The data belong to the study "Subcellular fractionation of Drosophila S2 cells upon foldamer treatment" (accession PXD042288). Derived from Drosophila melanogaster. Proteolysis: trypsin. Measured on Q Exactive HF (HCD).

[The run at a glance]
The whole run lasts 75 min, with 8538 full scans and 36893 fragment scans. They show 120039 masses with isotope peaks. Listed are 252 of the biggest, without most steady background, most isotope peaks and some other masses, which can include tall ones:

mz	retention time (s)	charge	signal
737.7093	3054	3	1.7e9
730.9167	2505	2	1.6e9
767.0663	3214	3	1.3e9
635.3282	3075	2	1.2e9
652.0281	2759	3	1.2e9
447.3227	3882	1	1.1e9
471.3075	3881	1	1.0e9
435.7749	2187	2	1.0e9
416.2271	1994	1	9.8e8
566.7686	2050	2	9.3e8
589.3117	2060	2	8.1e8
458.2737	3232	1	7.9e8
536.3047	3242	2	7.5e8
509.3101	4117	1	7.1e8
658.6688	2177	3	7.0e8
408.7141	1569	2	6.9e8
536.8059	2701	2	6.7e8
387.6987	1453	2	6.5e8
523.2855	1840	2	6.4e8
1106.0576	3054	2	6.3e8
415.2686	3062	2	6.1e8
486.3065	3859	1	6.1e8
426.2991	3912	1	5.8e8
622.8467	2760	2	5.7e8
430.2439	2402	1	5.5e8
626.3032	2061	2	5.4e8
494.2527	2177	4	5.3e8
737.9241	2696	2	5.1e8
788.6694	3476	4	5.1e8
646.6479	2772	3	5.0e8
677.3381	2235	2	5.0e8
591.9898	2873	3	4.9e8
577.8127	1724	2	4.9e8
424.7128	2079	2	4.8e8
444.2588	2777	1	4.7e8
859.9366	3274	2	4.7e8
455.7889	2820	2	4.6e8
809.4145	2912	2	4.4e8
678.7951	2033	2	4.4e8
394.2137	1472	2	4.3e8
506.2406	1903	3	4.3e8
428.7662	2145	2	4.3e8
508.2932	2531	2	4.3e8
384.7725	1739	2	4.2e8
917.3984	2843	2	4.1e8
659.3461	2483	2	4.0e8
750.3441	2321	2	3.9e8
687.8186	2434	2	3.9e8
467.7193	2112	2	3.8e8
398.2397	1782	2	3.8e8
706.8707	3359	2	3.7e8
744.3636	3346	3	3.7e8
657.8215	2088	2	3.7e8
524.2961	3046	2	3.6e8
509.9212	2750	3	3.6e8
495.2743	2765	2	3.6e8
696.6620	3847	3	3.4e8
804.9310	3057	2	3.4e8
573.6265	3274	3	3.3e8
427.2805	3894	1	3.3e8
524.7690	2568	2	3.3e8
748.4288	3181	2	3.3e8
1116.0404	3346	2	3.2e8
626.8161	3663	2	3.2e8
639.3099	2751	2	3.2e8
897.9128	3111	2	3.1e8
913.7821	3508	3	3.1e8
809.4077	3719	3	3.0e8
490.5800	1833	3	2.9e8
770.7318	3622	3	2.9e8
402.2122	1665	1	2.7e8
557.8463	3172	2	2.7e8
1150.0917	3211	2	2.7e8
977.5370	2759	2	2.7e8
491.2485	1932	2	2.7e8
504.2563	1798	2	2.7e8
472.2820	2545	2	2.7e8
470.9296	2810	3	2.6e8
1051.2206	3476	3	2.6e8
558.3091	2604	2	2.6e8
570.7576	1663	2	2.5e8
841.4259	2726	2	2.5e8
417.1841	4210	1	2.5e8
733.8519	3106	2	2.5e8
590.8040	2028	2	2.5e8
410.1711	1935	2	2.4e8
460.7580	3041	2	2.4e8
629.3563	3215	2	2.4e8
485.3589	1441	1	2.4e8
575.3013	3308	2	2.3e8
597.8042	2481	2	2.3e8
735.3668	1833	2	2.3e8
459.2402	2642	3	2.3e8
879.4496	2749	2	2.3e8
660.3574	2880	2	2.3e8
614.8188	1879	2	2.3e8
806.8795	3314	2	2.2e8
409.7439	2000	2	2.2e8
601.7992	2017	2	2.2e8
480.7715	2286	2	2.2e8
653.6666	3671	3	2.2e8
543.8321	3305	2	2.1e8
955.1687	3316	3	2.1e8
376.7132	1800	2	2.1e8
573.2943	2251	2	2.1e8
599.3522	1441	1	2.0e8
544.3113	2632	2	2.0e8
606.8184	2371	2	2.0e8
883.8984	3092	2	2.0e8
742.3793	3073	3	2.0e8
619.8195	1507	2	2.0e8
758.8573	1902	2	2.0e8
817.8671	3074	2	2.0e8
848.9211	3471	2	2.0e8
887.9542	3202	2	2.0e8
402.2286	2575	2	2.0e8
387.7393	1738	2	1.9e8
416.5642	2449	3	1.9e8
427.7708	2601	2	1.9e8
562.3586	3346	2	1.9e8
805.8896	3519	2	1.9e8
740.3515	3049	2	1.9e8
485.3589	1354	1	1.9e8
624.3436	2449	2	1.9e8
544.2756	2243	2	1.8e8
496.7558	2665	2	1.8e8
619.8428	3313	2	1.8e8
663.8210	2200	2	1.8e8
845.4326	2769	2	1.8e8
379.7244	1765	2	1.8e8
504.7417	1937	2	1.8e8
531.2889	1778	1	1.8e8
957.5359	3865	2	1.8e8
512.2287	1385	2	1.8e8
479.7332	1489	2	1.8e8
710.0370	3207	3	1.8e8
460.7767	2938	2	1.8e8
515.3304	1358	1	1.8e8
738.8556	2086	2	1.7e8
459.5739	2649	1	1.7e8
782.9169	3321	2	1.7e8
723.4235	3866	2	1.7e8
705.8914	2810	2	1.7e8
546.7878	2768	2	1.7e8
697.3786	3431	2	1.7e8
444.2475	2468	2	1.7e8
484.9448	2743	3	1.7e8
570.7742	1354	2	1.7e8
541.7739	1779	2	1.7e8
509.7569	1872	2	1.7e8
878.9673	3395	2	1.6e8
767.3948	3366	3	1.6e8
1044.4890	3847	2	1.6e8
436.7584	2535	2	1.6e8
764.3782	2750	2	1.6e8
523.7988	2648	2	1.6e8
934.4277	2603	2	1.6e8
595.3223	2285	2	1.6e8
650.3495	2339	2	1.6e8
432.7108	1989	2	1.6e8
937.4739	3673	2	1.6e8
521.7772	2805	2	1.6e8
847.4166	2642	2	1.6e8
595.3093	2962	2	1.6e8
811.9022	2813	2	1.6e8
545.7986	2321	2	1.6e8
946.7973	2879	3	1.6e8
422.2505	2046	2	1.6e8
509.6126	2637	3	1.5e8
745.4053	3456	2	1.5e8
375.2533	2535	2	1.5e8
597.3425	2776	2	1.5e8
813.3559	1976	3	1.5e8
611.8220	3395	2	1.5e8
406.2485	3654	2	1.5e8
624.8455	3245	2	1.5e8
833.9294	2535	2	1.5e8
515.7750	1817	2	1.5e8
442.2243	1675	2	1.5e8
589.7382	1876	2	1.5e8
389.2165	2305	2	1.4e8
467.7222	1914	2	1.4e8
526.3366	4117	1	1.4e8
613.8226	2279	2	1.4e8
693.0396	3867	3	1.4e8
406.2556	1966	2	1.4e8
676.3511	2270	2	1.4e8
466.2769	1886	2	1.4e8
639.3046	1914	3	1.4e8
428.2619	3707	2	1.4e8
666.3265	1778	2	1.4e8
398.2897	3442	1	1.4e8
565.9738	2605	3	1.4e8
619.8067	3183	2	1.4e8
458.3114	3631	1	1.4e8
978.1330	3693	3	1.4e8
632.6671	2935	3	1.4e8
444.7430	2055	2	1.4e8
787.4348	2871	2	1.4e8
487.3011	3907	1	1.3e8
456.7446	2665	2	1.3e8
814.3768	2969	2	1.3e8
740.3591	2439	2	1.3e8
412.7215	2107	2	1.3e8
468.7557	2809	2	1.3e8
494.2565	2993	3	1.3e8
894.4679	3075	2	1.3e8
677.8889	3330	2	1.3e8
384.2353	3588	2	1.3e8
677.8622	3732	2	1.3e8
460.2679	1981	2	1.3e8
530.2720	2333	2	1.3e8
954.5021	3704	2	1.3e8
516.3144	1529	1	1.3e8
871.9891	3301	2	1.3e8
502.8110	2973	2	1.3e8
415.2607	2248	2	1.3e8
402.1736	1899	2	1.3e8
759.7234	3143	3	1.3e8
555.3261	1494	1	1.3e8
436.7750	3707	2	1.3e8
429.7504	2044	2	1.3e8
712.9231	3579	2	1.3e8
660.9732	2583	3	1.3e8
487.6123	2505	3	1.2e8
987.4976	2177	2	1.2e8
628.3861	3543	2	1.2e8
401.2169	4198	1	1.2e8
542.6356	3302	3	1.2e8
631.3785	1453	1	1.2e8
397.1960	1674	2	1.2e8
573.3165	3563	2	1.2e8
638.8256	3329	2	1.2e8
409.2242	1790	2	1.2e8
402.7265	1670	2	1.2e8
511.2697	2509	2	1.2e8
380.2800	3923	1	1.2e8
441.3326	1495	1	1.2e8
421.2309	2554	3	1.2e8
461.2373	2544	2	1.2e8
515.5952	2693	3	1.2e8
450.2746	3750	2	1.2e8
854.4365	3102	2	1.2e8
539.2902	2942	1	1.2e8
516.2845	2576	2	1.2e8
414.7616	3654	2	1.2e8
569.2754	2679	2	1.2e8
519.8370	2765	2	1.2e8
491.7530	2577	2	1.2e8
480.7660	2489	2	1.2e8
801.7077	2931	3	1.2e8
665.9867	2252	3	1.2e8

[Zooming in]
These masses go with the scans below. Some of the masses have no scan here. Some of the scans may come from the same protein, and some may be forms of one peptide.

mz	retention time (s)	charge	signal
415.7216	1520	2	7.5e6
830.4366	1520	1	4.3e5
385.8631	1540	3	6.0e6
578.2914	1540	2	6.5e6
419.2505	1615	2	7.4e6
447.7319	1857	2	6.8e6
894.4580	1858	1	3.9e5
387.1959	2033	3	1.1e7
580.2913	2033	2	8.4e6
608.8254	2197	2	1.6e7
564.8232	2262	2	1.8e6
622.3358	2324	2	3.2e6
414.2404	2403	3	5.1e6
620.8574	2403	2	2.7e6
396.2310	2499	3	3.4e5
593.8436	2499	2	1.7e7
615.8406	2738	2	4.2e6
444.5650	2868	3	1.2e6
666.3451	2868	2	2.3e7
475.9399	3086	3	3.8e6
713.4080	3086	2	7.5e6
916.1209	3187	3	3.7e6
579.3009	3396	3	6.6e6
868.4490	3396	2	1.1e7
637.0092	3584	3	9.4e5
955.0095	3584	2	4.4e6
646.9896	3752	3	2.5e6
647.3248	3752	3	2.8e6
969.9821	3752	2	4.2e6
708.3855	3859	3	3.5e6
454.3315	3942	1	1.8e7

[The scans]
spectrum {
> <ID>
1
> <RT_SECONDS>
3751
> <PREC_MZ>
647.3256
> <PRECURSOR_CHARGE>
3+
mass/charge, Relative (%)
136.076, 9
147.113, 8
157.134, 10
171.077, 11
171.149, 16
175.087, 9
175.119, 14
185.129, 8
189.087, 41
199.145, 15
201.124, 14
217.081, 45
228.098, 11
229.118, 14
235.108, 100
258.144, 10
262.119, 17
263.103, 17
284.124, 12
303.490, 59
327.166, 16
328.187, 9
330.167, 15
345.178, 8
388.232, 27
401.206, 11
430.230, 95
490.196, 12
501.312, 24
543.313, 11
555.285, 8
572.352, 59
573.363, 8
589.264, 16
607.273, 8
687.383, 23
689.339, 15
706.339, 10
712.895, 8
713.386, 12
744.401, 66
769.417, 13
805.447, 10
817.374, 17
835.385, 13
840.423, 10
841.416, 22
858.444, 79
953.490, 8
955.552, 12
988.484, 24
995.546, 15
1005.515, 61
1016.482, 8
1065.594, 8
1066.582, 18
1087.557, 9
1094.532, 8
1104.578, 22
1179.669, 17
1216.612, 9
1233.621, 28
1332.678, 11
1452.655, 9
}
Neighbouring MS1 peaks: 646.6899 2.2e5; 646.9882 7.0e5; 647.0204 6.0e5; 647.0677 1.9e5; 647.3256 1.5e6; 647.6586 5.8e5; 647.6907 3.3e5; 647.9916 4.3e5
Peak identities:
175.119	y1
388.232	y3
501.312	y4
572.352	y5
687.383	y6
744.401	y7
858.444	y8
1005.515	y9
1104.578	y10
1233.621	y11
1332.678	y12
263.103	b2
607.273	b6
706.339	b7
835.385	b8
840.423	y8-H2O
841.416	y8-NH3
988.484	y9-NH3
1087.557	y10-NH3
1216.612	y11-NH3
490.196	b5-H2O
589.264	b6-H2O
817.374	b8-H2O
235.108	a2
157.134	internal AI-CO
171.149	internal VV-CO
185.129	internal AI
199.145	internal VV
201.124	internal TV
229.118	internal VE
258.144	internal GTV
262.119	internal FN
328.187	internal VVE
345.178	internal SGTV
Hits:
1. DFSGTVVEVFNGDAINVR isolated at M+1 (confidence 99%)
From: Staphylococcal nuclease domain-containing protein 1 (Tudor-SN, Q9W0S7)

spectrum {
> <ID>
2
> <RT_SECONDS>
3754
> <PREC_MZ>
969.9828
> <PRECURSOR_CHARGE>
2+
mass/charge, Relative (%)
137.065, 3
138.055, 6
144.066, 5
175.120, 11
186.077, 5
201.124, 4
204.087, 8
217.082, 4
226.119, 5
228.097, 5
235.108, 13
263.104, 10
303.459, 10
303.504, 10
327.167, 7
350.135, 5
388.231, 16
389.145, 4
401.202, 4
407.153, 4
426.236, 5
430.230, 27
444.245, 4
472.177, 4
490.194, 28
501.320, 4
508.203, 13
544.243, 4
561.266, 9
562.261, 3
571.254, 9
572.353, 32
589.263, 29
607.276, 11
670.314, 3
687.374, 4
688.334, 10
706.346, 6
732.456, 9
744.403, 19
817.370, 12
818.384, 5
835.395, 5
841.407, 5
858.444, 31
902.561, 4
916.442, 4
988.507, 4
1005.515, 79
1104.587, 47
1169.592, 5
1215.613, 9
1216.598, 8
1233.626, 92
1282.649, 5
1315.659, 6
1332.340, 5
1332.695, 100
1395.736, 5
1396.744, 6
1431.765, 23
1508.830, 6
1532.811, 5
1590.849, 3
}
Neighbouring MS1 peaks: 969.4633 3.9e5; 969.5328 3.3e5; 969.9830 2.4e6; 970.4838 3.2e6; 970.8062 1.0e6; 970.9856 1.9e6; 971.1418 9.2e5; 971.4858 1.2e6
Peak identities:
175.120	y1
388.231	y3
501.320	y4
572.353	y5
687.374	y6
744.403	y7
858.444	y8
1005.515	y9
1104.587	y10
1233.626	y11
1332.695	y12
1431.765	y13
1532.811	y14
263.104	b2
350.135	b3
407.153	b4
508.203	b5
607.276	b6
706.346	b7
835.395	b8
1215.613	y11-H2O
1216.598	y11-NH3
1315.659	y12-NH3
389.145	b4-H2O
490.194	b5-H2O
589.263	b6-H2O
688.334	b7-H2O
817.370	b8-H2O
916.442	b9-H2O
235.108	a2
201.124	internal TV
Hits:
1. DFSGTVVEVFNGDAINVR (confidence 99%)
From: Staphylococcal nuclease domain-containing protein 1 (Tudor-SN, Q9W0S7)

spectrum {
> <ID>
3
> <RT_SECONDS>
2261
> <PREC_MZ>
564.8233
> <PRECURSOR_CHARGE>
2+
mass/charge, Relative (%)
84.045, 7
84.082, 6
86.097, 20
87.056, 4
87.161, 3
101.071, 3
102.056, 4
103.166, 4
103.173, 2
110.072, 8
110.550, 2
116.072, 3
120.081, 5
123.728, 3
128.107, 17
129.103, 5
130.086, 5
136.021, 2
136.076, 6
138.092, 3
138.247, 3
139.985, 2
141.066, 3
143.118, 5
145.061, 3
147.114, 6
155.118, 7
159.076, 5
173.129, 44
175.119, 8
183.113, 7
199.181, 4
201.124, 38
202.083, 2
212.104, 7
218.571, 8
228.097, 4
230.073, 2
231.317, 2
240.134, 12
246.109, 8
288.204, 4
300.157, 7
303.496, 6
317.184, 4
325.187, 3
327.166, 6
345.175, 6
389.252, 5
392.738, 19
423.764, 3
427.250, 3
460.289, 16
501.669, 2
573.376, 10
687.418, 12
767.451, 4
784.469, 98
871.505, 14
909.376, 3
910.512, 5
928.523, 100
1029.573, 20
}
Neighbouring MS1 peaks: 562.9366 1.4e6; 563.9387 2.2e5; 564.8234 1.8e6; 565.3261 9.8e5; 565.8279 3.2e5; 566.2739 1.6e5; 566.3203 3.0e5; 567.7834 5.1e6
Peak identities:
175.119	y1
288.204	y2
389.252	y3
460.289	y4
573.376	y5
687.418	y6
784.469	y7
392.738	y7++
871.505	y8
928.523	y9
1029.573	y10
201.124	b2
345.175	b4
767.451	y7-NH3
427.250	y8-H2O++
910.512	y9-H2O
183.113	b2-H2O
240.134	b3-H2O
327.166	b4-H2O
173.129	a2
317.184	a4
141.066	internal TG-H2O
145.061	internal GS
159.076	internal TG
212.104	internal PN
228.097	internal TGS-H2O
246.109	internal TGS
325.187	internal PNL
86.097	imm L/I
87.056	imm N
Hits:
1. VTGSPNLATLR (confidence 99%)
From: Staphylococcal nuclease domain-containing protein 1 (Tudor-SN, Q9W0S7)

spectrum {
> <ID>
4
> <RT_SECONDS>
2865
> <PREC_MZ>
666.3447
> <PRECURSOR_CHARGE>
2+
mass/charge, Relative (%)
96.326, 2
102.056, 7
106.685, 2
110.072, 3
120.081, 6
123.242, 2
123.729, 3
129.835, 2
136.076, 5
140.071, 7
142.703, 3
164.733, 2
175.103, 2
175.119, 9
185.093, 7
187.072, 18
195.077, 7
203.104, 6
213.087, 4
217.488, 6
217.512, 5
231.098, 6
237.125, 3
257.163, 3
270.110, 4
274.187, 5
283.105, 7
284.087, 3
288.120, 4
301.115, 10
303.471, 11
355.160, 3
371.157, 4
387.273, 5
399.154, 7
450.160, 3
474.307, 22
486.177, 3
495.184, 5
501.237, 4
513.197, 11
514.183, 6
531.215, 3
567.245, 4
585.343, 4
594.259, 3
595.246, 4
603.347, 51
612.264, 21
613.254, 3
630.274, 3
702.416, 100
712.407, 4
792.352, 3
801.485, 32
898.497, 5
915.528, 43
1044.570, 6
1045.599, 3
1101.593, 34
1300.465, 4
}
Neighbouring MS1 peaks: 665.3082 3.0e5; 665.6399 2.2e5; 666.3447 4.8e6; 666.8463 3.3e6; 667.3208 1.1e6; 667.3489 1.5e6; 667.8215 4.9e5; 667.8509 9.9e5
Peak identities:
175.119	y1
274.187	y2
387.273	y3
474.307	y4
603.347	y5
702.416	y6
801.485	y7
915.528	y8
1044.570	y9
1101.593	y10
231.098	b2
288.120	b3
630.274	b6
257.163	y2-NH3
585.343	y5-H2O
898.497	y8-NH3
213.087	b2-H2O
270.110	b3-H2O
399.154	b4-H2O
513.197	b5-H2O
514.183	b5-NH3
612.264	b6-H2O
102.056	a1
203.104	a2
187.072	internal GE
283.105	internal GEN-H2O
301.115	internal GEN
Hits:
1. ETGENVVESIVR (confidence 99%)
From: Staphylococcal nuclease domain-containing protein 1 (Tudor-SN, Q9W0S7)

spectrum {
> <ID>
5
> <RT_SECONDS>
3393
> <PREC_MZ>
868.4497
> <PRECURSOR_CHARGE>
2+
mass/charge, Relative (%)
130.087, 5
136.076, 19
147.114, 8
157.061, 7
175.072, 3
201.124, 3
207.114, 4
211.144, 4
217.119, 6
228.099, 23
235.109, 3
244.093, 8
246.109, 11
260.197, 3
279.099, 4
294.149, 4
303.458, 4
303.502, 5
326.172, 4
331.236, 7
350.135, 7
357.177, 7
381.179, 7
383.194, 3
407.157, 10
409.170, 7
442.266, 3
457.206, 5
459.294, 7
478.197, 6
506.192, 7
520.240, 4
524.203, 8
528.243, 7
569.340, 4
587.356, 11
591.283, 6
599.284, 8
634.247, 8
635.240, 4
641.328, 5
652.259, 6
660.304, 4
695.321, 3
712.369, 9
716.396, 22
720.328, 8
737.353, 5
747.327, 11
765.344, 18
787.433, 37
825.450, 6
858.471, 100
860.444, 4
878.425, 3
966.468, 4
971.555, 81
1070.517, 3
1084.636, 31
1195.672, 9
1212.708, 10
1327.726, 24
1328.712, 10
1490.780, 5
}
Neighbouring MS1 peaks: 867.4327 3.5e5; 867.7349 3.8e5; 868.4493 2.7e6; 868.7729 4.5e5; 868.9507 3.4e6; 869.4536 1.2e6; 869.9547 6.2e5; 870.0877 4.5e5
Peak identities:
147.114	y1
260.197	y2
331.236	y3
459.294	y4
587.356	y5
716.396	y6
787.433	y7
858.471	y8
971.555	y9
1084.636	y10
1212.708	y11
1327.726	y12
1490.780	y13
175.072	b2
246.109	b3
409.170	b4
524.203	b5
652.259	b6
765.344	b7
878.425	b8
130.087	y1-NH3
442.266	y4-NH3
1195.672	y11-NH3
157.061	b2-H2O
228.099	b3-H2O
506.192	b5-H2O
634.247	b6-H2O
747.327	b7-H2O
381.179	a4
737.353	a7
207.114	internal AY-CO
235.109	internal AY
244.093	internal DQ
279.099	internal YD
350.135	internal AYD
357.177	internal DQL
407.157	internal YDQ
457.206	internal AEQQ
478.197	internal AYDQ
520.240	internal YDQL
136.076	imm Y
Hits:
1. SSAYDQLIAAEQQAIK (confidence 99%)
From: Staphylococcal nuclease domain-containing protein 1 (Tudor-SN, Q9W0S7)

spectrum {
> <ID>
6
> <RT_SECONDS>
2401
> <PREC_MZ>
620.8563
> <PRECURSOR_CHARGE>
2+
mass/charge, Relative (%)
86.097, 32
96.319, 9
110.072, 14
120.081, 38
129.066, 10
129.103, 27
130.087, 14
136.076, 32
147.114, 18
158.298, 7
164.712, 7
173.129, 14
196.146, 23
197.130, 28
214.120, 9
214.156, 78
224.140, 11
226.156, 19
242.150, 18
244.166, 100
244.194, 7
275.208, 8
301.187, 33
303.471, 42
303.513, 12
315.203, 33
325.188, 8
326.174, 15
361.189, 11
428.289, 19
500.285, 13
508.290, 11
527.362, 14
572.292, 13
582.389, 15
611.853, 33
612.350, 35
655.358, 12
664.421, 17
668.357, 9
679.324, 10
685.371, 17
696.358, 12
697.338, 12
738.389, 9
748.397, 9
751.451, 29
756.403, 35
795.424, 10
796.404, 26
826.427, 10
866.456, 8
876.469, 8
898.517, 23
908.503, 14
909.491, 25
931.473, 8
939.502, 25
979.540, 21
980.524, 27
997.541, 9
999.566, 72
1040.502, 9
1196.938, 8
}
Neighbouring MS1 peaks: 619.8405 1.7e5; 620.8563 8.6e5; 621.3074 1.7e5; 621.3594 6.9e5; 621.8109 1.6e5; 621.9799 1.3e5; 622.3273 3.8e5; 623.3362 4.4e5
Peak identities:
147.114	y1
244.166	y2
315.203	y3
428.289	y4
527.362	y5
664.421	y6
751.451	y7
898.517	y8
999.566	y9
500.285	y9++
242.150	b2
997.541	b9
129.103	y1-H2O
130.087	y1-NH3
226.156	y2-H2O
224.140	b2-H2O
325.188	b3-H2O
326.174	b3-NH3
696.358	b6-H2O
697.338	b6-NH3
795.424	b7-H2O
796.404	b7-NH3
908.503	b8-H2O
909.491	b8-NH3
979.540	b9-H2O
980.524	b9-NH3
214.156	a2
611.853	p-H2O++
612.350	p-NH3++
86.097	imm L/I
110.072	imm H
120.081	imm F
Hits:
1. QITFSHVLAPK (confidence 99%)
From: Staphylococcal nuclease domain-containing protein 1 (Tudor-SN, Q9W0S7)

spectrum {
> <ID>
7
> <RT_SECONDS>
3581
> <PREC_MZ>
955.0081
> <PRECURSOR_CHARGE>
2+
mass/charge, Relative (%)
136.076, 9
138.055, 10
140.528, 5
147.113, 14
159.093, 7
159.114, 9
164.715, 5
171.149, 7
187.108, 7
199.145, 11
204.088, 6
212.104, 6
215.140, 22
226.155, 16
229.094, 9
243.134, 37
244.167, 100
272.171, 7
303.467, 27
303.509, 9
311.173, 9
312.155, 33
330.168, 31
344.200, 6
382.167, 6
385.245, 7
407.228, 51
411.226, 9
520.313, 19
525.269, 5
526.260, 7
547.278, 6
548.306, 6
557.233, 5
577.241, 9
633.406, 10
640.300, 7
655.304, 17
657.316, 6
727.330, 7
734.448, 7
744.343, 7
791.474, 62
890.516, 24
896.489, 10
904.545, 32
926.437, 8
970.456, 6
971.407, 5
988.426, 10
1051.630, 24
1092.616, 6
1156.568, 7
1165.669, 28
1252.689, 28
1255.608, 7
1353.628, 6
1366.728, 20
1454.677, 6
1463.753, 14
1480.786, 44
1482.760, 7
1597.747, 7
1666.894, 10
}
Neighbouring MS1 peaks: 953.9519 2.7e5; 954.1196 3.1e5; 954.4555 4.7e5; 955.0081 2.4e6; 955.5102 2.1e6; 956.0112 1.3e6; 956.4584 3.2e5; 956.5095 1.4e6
Peak identities:
147.113	y1
244.167	y2
407.228	y3
520.313	y4
633.406	y5
734.448	y6
791.474	y7
904.545	y8
1051.630	y9
1165.669	y10
1252.689	y11
1366.728	y12
1480.786	y13
1666.894	y15
243.134	b2
330.168	b3
657.316	b6
744.343	b7
226.155	y2-H2O
1463.753	y13-NH3
312.155	b3-H2O
411.226	b4-H2O
525.269	b5-H2O
526.260	b5-NH3
640.300	b6-NH3
727.330	b7-NH3
988.426	b9-NH3
215.140	a2
159.114	internal SV-CO
187.108	internal SV
229.094	internal NN
385.245	internal IGTI
136.076	imm Y
Hits:
1. LESVNNSNFIGTILYPK (confidence 99%)
From: Staphylococcal nuclease domain-containing protein 1 (Tudor-SN, Q9W0S7)

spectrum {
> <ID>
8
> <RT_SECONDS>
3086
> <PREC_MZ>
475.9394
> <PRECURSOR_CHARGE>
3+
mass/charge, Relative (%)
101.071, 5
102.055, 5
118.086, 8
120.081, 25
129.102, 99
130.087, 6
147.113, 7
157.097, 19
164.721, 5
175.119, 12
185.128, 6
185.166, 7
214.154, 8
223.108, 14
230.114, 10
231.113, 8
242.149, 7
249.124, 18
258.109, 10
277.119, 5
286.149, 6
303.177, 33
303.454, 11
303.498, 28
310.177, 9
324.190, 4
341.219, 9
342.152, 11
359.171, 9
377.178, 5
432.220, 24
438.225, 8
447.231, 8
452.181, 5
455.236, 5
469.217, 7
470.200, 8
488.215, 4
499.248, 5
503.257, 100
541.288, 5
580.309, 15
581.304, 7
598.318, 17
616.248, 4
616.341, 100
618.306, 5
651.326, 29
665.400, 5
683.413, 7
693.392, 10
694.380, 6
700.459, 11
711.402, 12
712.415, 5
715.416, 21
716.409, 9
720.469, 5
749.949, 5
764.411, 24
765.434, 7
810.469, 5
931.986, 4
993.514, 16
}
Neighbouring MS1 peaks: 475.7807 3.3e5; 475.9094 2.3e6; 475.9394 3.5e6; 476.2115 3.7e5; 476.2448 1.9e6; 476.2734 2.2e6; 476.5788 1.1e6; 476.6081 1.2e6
Peak identities:
175.119	y1
303.177	y2
432.220	y3
503.257	y4
616.341	y5
242.149	b2
341.219	b3
598.318	b6
711.402	b7
810.469	b8
286.149	y2-NH3
324.190	b3-NH3
580.309	b6-H2O
693.392	b7-H2O
694.380	b7-NH3
101.071	a1
214.154	a2
683.413	a7
185.128	internal LA
230.114	internal EQ-CO
258.109	internal EQ
102.055	imm E
Hits:
1. QLVAEGLVLAEQR (confidence 99%)
From: Staphylococcal nuclease domain-containing protein 1 (Tudor-SN, Q9W0S7)
Probable second peptide in the scan: GVEFTQLFGHYK, charge 3, m/z 475.91; its peaks: y1 147.113, b2 157.097, y2 310.177, y3 447.231, y5 651.326, y6 764.411, y8 993.514

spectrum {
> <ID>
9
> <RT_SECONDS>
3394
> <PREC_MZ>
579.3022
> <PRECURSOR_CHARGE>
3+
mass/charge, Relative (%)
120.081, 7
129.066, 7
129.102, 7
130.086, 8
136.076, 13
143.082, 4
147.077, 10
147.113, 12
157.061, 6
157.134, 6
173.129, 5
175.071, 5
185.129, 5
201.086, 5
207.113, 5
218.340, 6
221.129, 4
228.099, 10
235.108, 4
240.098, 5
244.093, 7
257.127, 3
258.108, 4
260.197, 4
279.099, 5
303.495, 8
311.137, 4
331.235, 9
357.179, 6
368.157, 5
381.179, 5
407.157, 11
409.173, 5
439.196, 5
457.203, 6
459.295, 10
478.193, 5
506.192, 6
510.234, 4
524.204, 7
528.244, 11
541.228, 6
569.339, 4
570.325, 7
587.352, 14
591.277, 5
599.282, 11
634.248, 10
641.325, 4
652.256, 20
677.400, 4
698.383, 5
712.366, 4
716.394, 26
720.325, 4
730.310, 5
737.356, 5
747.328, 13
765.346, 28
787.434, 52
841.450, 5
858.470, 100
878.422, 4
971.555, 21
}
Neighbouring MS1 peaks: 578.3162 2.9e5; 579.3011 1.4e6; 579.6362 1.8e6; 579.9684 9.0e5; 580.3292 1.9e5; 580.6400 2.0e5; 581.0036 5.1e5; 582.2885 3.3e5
The same neutral mass as scan 5, at another charge and at about the same time. The peaks in common include that scan's y2, y3, y4, y5, y6, y7, y8 and y9.
Peak identities:
147.113	y1
260.197	y2
331.235	y3
459.295	y4
587.352	y5
716.394	y6
787.434	y7
858.470	y8
971.555	y9
175.071	b2
409.173	b4
524.204	b5
652.256	b6
765.346	b7
878.422	b8
129.102	y1-H2O
130.086	y1-NH3
570.325	y5-NH3
698.383	y6-H2O
841.450	y8-NH3
157.061	b2-H2O
228.099	b3-H2O
506.192	b5-H2O
634.248	b6-H2O
747.328	b7-H2O
147.077	a2
381.179	a4
143.082	internal AA
157.134	internal IA-CO
185.129	internal IA
201.086	internal AE
207.113	internal AY-CO
235.108	internal AY
240.098	internal EQ-H2O
244.093	internal DQ
257.127	internal QQ
258.108	internal EQ
279.099	internal YD
357.179	internal DQL
407.157	internal YDQ
457.203	internal AEQQ
478.193	internal AYDQ
136.076	imm Y
Hits:
1. SSAYDQLIAAEQQAIK (confidence 99%)
From: Staphylococcal nuclease domain-containing protein 1 (Tudor-SN, Q9W0S7)

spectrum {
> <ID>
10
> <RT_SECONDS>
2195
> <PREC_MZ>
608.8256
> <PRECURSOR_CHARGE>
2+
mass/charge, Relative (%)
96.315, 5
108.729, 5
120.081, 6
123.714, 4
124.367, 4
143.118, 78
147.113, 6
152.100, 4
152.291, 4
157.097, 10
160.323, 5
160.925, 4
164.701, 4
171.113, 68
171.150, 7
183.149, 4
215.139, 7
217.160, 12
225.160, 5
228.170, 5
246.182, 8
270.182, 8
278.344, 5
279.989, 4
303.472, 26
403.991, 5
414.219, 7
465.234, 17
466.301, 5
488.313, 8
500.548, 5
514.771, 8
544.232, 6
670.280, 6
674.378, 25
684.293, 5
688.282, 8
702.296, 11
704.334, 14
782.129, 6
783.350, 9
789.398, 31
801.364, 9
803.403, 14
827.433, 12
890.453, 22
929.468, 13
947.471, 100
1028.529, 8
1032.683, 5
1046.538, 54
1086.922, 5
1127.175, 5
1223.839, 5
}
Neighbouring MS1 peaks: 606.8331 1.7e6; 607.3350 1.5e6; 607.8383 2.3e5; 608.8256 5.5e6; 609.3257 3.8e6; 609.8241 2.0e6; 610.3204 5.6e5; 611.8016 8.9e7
Peak identities:
147.113	y1
246.182	y2
488.313	y4
674.378	y6
789.398	y7
890.453	y8
947.471	y9
1046.538	y10
171.113	b2
270.182	b3
228.170	y2-H2O
929.468	y9-H2O
465.234	y9-H2O++
1028.529	y10-H2O
514.771	y10-H2O++
143.118	a2
157.097	internal VG
Hits:
1. AVVGTDGEEIVK (confidence 99%)
From: Staphylococcal nuclease domain-containing protein 1 (Tudor-SN, Q9W0S7)

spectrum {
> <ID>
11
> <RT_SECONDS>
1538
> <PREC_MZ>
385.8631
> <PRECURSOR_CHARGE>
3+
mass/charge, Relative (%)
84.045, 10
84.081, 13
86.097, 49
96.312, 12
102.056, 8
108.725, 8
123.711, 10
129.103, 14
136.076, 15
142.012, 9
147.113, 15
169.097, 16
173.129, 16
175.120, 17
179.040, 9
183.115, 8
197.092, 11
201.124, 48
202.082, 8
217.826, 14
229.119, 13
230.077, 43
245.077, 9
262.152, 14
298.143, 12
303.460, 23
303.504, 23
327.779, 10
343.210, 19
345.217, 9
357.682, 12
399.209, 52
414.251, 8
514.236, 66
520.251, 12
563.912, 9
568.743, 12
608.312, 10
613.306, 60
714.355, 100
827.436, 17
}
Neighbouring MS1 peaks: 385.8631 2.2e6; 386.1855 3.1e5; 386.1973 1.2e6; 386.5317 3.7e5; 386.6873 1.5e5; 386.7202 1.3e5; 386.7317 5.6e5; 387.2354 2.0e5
Peak identities:
175.120	y1
262.152	y2
399.209	y3
514.236	y4
613.306	y5
714.355	y6
357.682	y6++
827.436	y7
520.251	y9-NH3++
197.092	b2-NH3
173.129	internal TV-CO
201.124	internal TV
202.082	internal ND-CO
229.119	internal DL
230.077	internal ND
86.097	imm L/I
Hits:
1. VNDLTVDHSR (confidence 99%)
From: Staphylococcal nuclease domain-containing protein 1 (Tudor-SN, Q9W0S7)

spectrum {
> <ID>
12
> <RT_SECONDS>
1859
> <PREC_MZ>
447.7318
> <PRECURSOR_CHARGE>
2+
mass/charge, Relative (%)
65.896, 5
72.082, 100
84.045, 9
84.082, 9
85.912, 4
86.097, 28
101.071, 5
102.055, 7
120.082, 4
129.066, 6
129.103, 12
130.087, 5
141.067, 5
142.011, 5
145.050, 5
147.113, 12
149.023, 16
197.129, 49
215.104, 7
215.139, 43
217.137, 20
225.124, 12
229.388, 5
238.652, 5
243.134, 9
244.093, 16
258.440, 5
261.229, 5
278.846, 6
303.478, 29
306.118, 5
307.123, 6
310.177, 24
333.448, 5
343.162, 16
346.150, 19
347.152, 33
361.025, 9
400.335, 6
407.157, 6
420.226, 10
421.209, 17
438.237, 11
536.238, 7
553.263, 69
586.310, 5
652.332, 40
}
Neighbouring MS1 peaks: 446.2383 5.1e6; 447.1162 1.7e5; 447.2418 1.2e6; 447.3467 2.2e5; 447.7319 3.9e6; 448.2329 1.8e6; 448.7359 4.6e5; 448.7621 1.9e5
Peak identities:
147.113	y1
310.177	y2
438.237	y3
553.263	y4
652.332	y5
243.134	b2
129.103	y1-H2O
130.087	y1-NH3
420.226	y3-H2O
421.209	y3-NH3
536.238	y4-NH3
225.124	b2-H2O
102.055	a1
215.139	a2
215.104	internal VD
244.093	internal DQ
343.162	internal VDQ
407.157	internal DQY
72.082	imm V
84.045	imm E-H2O
84.082	imm K-NH3
86.097	imm L/I
101.071	imm Q
Hits:
1. ELVDQYK (confidence 99%)
From: Staphylococcal nuclease domain-containing protein 1 (Tudor-SN, Q9W0S7)

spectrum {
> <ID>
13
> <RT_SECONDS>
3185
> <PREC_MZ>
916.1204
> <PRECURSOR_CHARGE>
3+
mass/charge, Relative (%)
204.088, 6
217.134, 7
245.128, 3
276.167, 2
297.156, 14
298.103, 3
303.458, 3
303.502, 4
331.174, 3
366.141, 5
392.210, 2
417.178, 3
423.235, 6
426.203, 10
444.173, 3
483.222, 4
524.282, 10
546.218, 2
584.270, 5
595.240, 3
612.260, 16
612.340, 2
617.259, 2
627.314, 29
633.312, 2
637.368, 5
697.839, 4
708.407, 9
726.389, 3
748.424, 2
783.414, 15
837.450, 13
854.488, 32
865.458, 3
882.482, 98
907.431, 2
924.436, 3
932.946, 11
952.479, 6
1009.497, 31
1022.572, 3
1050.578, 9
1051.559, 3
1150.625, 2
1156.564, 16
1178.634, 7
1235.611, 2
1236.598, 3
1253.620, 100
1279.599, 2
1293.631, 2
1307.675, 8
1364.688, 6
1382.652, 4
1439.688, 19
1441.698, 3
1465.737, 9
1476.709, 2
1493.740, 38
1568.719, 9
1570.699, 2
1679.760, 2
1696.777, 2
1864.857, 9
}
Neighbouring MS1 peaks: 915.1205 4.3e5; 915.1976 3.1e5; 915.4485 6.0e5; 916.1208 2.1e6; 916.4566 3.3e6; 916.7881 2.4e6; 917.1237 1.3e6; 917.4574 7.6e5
Peak identities:
276.167	y2
423.235	y3
524.282	y4
637.368	y5
708.407	y6
837.450	y7
952.479	y8
1009.497	y9
1156.564	y10
1253.620	y11
627.314	y11++
1382.652	y12
1439.688	y13
1568.719	y14
1696.777	y15
1864.857	y17
932.946	y17++
331.174	b3
612.340	b6
726.389	b7
783.414	b8
392.210	b8++
882.482	b9
1050.578	b11
1178.634	b12
1307.675	b13
1364.688	b14
1493.740	b15
1235.611	y11-H2O
1236.598	y11-NH3
1679.760	y15-NH3
924.436	y17-NH3++
865.458	b9-NH3
1476.709	b15-NH3
854.488	a9
1022.572	a11
1465.737	a15
217.134	internal PF-CO
245.128	internal PF
297.156	internal PAQ
417.178	internal PFGD
444.173	internal QEGE
483.222	internal PAQEG
546.218	internal PFGDE
612.260	internal PAQEGE
617.259	internal PFGDEA
Hits:
1. SSRPALNGVPAQEGEPFGDEALTFTR (confidence 99%)
From: Staphylococcal nuclease domain-containing protein 1 (Tudor-SN, Q9W0S7)

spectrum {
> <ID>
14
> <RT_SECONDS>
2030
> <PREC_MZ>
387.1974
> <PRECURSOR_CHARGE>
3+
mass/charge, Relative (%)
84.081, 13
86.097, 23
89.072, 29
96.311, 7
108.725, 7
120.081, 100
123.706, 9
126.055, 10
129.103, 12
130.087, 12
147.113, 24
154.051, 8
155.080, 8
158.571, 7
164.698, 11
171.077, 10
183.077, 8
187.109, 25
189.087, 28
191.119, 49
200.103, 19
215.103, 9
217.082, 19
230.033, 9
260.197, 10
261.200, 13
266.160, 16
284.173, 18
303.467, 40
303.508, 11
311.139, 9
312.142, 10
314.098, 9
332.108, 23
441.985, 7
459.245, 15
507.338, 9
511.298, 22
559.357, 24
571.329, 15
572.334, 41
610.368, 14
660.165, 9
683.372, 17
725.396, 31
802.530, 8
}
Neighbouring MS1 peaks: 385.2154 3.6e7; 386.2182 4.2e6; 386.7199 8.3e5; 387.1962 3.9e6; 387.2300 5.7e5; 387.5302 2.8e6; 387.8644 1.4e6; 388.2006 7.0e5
Peak identities:
147.113	y1
284.173	y2
511.298	y4
610.368	y5
725.396	y6
129.103	y1-H2O
130.087	y1-NH3
266.160	y2-H2O
191.119	a2
314.098	internal SED-H2O
332.108	internal SED
84.081	imm K-NH3
86.097	imm L/I
120.081	imm F
Hits:
1. AFSEDVLNHK (confidence 90%)
From: Staphylococcal nuclease domain-containing protein 1 (Tudor-SN, Q9W0S7)

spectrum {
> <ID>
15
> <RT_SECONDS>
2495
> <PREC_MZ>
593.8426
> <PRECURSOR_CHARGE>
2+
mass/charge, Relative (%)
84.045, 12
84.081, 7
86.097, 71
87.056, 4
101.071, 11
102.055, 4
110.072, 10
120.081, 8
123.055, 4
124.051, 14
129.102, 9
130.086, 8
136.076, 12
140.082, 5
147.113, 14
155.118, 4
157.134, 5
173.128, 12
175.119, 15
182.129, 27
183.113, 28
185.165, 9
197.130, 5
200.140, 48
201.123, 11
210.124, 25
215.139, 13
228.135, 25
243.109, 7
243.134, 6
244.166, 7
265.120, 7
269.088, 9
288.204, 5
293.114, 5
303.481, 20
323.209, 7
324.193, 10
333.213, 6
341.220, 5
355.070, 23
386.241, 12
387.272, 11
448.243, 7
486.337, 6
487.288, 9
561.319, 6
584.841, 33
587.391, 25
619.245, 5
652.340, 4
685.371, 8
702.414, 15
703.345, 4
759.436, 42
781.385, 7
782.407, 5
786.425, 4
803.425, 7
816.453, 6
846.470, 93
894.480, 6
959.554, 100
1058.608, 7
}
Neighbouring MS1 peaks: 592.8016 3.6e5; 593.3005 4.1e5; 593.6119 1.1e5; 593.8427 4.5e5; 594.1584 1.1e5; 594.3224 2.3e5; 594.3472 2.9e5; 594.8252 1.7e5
Peak identities:
175.119	y1
288.204	y2
387.272	y3
486.337	y4
587.391	y5
702.414	y6
759.436	y7
846.470	y8
959.554	y9
228.135	b2
341.220	b3
210.124	b2-H2O
323.209	b3-H2O
324.193	b3-NH3
782.407	b8-H2O
101.071	a1
200.140	a2
584.841	p-H2O++
173.128	internal LS-CO
183.113	internal LS-H2O
201.123	internal LS
84.045	imm Q-NH3
86.097	imm L/I
Hits:
1. QVLSGDTVVIR (confidence 99%)
From: Staphylococcal nuclease domain-containing protein 1 (Tudor-SN, Q9W0S7)

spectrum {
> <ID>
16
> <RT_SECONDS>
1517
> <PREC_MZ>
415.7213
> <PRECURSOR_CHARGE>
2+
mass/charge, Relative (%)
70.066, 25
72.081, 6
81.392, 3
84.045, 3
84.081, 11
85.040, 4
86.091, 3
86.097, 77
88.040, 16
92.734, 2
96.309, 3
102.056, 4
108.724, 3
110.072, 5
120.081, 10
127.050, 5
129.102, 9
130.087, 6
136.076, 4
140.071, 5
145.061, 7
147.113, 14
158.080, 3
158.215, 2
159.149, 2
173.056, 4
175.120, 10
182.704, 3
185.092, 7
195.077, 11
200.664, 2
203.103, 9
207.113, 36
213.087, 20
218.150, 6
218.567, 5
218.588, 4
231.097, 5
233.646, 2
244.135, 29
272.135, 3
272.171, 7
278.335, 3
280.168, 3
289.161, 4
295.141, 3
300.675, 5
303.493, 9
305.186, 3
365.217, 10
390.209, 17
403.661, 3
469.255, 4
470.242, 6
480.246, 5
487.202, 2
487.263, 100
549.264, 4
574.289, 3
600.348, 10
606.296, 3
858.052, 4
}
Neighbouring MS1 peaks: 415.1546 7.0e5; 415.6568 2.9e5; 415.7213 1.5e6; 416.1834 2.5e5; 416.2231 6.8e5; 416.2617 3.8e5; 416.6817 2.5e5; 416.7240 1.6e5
Peak identities:
175.120	y1
289.161	y2
390.209	y3
487.263	y4
244.135	y4++
600.348	y5
300.675	y5++
231.097	b2
272.135	y2-NH3
469.255	y4-H2O
470.242	y4-NH3
213.087	b2-H2O
102.056	a1
203.103	a2
70.066	imm P
84.045	imm E-H2O
86.097	imm L/I
Hits:
1. ETLPTNR (confidence 99%)
From: Staphylococcal nuclease domain-containing protein 1 (Tudor-SN, Q9W0S7)

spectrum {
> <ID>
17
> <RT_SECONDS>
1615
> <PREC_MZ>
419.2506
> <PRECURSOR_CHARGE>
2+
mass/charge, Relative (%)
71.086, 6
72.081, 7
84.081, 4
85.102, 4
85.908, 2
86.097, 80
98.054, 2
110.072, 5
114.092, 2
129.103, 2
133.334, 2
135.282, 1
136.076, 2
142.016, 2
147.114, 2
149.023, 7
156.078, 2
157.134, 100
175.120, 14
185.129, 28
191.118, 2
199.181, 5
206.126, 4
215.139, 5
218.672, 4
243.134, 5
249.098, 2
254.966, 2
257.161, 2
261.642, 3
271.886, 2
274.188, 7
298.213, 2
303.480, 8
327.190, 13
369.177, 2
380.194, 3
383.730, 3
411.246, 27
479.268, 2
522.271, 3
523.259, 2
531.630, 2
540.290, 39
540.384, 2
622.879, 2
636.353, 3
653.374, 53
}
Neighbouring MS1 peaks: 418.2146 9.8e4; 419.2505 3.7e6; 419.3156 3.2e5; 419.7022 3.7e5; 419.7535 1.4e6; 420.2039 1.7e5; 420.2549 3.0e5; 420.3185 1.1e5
Peak identities:
175.120	y1
274.188	y2
411.246	y3
540.290	y4
653.374	y5
327.190	y5++
383.730	y6++
185.129	b2
298.213	b3
257.161	y2-NH3
523.259	y4-NH3
261.642	y4-H2O++
636.353	y5-NH3
157.134	a2
215.139	internal IE-CO
243.134	internal IE
380.194	internal IEH
72.081	imm V
86.097	imm L/I
110.072	imm H
Hits:
1. AIIEHVR (confidence 99%)
From: Staphylococcal nuclease domain-containing protein 1 (Tudor-SN, Q9W0S7)

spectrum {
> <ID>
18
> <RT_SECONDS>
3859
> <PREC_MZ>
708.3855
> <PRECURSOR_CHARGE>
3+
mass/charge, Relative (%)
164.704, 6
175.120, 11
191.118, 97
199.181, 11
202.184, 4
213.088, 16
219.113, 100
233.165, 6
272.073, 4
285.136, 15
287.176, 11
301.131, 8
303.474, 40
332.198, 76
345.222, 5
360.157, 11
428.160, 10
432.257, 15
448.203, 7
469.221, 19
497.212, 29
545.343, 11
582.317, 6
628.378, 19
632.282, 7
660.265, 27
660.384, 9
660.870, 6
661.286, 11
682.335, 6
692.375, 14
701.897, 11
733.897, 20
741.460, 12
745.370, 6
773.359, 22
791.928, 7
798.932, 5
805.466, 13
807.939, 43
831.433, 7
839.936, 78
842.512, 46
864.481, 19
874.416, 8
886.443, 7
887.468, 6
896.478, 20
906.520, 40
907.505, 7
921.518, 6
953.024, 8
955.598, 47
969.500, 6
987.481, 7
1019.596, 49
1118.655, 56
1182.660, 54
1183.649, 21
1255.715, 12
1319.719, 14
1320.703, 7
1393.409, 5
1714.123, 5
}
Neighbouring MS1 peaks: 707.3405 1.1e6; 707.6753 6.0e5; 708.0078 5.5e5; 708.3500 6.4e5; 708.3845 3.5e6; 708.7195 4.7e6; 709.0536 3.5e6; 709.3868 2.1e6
Peak identities:
175.120	y1
345.222	y3
432.257	y4
545.343	y5
692.375	y6
805.466	y7
1019.596	y9
1182.660	y10
1319.719	y11
733.897	y12++
839.936	y14++
896.478	y15++
953.024	y16++
219.113	b2
332.198	b3
628.378	y6-CH4SO
741.460	y7-CH4SO
842.512	y8-CH4SO
955.598	y9-CH4SO
1118.655	y10-CH4SO
1255.715	y11-CH4SO
701.897	y12-CH4SO++
807.939	y14-CH4SO++
864.481	y15-CH4SO++
887.468	y15-H2O++
191.118	a2
213.088	internal PD
285.136	internal FH
301.131	internal HY
360.157	internal PDF
448.203	internal FHY
773.359	internal PDFHYI
Hits:
1. AFLLPDFHYITLM(ox)ISGIR (confidence 99%)
From: Staphylococcal nuclease domain-containing protein 1 (Tudor-SN, Q9W0S7)

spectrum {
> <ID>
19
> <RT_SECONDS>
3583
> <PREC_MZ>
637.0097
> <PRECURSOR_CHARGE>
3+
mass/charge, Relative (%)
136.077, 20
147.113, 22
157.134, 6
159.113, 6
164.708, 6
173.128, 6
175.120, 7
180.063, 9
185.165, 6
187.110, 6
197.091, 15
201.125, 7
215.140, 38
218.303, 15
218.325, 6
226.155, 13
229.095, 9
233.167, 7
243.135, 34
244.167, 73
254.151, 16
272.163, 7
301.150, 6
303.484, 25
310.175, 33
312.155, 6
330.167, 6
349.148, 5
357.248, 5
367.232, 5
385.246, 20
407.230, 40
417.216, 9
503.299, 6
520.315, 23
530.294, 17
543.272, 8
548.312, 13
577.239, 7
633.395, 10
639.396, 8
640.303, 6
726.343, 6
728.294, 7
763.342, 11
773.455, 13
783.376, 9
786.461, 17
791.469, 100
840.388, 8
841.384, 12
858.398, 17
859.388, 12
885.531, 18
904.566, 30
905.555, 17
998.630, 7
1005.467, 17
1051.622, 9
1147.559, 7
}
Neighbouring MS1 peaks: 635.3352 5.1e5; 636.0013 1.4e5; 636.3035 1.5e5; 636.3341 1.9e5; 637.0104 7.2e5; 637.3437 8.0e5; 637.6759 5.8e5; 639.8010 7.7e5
Same neutral mass as scan 7, in a different charge state and at about the same time. The peaks in common include scan 7's b3, y1, y2, y3, y4, y5, y7 and y9.
Peak identities:
147.113	y1
244.167	y2
407.230	y3
520.315	y4
633.395	y5
791.469	y7
1051.622	y9
243.135	b2
330.167	b3
858.398	b8
1005.467	b9
226.155	y2-H2O
773.455	y7-H2O
312.155	b3-H2O
726.343	b7-H2O
840.388	b8-H2O
215.140	a2
159.113	internal SV-CO
187.110	internal SV
229.095	internal NN
254.151	internal IGT-H2O
272.163	internal IGT
301.150	internal SVN
385.246	internal IGTI
136.077	imm Y
Hits:
1. LESVNNSNFIGTILYPK (confidence 99%)
From: Staphylococcal nuclease domain-containing protein 1 (Tudor-SN, Q9W0S7)

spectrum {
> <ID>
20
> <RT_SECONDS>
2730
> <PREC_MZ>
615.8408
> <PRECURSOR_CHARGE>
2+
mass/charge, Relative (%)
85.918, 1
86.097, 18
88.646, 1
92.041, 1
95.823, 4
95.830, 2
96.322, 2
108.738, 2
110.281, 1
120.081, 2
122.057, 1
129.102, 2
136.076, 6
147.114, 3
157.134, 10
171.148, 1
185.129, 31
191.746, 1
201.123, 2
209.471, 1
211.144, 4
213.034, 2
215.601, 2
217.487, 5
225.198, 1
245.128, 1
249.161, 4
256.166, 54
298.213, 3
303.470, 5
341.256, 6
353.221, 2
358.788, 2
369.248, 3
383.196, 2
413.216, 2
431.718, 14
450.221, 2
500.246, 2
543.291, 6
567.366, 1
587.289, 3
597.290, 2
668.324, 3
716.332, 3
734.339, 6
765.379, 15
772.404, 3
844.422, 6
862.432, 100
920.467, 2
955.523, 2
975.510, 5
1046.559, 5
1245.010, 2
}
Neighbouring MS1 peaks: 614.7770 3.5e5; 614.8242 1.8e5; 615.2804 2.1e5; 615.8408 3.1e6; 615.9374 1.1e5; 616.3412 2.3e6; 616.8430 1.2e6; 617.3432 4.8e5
Peak identities:
147.114	y1
450.221	y4
597.290	y5
668.324	y6
765.379	y7
383.196	y7++
862.432	y8
431.718	y8++
975.510	y9
1046.559	y10
185.129	b2
256.166	b3
369.248	b4
955.523	b10
129.102	y1-H2O
844.422	y8-H2O
157.134	a2
341.256	a4
211.144	internal LP
353.221	internal AALP
413.216	internal PPAF
86.097	imm L/I
120.081	imm F
Hits:
1. LAALPPAFSSEK (confidence 99%)
From: Staphylococcal nuclease domain-containing protein 1 (Tudor-SN, Q9W0S7)

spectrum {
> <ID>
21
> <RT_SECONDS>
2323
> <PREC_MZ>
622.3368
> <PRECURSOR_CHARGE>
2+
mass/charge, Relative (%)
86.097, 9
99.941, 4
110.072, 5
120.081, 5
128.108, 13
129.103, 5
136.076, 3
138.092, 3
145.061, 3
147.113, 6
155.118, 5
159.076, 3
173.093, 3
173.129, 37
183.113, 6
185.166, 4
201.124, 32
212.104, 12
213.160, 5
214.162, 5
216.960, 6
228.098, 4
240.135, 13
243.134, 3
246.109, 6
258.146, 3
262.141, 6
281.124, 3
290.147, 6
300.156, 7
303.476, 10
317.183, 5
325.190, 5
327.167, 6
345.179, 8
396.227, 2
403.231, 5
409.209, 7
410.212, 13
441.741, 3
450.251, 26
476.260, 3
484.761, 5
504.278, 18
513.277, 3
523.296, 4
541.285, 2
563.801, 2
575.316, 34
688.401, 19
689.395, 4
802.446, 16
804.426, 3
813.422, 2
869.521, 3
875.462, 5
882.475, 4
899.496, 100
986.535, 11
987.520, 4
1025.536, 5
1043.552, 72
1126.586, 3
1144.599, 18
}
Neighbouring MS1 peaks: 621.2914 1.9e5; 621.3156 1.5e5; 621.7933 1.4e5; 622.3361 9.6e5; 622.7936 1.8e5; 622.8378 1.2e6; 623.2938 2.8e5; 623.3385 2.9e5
Compared with scan 3, the neutral mass is about 115.03 Da heavier. The peaks in common include scan 3's b2 and b4. Moved by the same mass: that scan's y1 to 290.147 (y2 here), y2 to 403.231 (y3 here), y3 to 504.278 (y4 here), y4 to 575.316 (y5 here), y5 to 688.401 (y6 here).
Peak identities:
290.147	y2
403.231	y3
504.278	y4
575.316	y5
688.401	y6
802.446	y7
899.496	y8
450.251	y8++
986.535	y9
1043.552	y10
1144.599	y11
201.124	b2
258.146	b3
345.179	b4
882.475	y8-NH3
441.741	y8-NH3++
484.761	y9-H2O++
1025.536	y10-H2O
513.277	y10-H2O++
1126.586	y11-H2O
563.801	y11-H2O++
183.113	b2-H2O
240.135	b3-H2O
327.167	b4-H2O
173.129	a2
317.183	a4
145.061	internal GS
159.076	internal TG
173.093	internal AT
212.104	internal PN
228.098	internal TGS-H2O
246.109	internal TGS
325.190	internal PNL
396.227	internal PNLA
86.097	imm L/I
Hits:
1. VTGSPNLATLRD (confidence 99%)
From: Staphylococcal nuclease domain-containing protein 1 (Tudor-SN, Q9W0S7)

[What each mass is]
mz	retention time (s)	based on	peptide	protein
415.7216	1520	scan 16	ETLPTNR	Tudor-SN
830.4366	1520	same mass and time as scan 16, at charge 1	ETLPTNR	Tudor-SN
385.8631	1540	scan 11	VNDLTVDHSR	Tudor-SN
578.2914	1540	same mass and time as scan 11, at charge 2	VNDLTVDHSR	Tudor-SN
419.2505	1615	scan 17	AIIEHVR	Tudor-SN
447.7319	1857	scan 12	ELVDQYK	Tudor-SN
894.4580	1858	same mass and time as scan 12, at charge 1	ELVDQYK	Tudor-SN
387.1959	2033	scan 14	AFSEDVLNHK	Tudor-SN
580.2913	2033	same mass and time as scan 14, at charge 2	AFSEDVLNHK	Tudor-SN
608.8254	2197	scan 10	AVVGTDGEEIVK	Tudor-SN
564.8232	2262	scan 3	VTGSPNLATLR	Tudor-SN
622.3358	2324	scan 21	VTGSPNLATLRD	Tudor-SN
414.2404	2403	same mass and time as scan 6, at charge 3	QITFSHVLAPK	Tudor-SN
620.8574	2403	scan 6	QITFSHVLAPK	Tudor-SN
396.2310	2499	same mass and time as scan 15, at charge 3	QVLSGDTVVIR	Tudor-SN
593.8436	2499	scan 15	QVLSGDTVVIR	Tudor-SN
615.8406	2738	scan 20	LAALPPAFSSEK	Tudor-SN
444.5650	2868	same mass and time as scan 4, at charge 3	ETGENVVESIVR	Tudor-SN
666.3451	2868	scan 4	ETGENVVESIVR	Tudor-SN
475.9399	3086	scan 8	QLVAEGLVLAEQR	Tudor-SN
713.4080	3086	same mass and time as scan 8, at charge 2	QLVAEGLVLAEQR	Tudor-SN
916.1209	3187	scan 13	SSRPALNGVPAQEGEPFGDEALTFTR	Tudor-SN
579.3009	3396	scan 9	SSAYDQLIAAEQQAIK	Tudor-SN
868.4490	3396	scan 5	SSAYDQLIAAEQQAIK	Tudor-SN
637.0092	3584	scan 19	LESVNNSNFIGTILYPK	Tudor-SN
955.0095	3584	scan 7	LESVNNSNFIGTILYPK	Tudor-SN
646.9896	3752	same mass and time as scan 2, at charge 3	DFSGTVVEVFNGDAINVR	Tudor-SN
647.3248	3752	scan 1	DFSGTVVEVFNGDAINVR isolated at M+1	Tudor-SN
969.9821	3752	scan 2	DFSGTVVEVFNGDAINVR	Tudor-SN
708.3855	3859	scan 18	AFLLPDFHYITLM(ox)ISGIR	Tudor-SN
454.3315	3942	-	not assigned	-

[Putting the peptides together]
- Scans 1, 2, 3, 4, 5, 6, 7, 8, 9, 10, 11, 12, 13, 14, 15, 16, 17, 18, 19, 20 and 21: 18 peptides of Staphylococcal nuclease domain-containing protein 1 (Tudor-SN, Q9W0S7). These scans cover residues 31-41, 52-62, 120-131, 199-205, 212-229, 270-286, 347-364, 386-397, 482-497, 513-522, 573-598, 790-808, 834-843, 852-863, 873-885 and 892-898 of its 926 residues.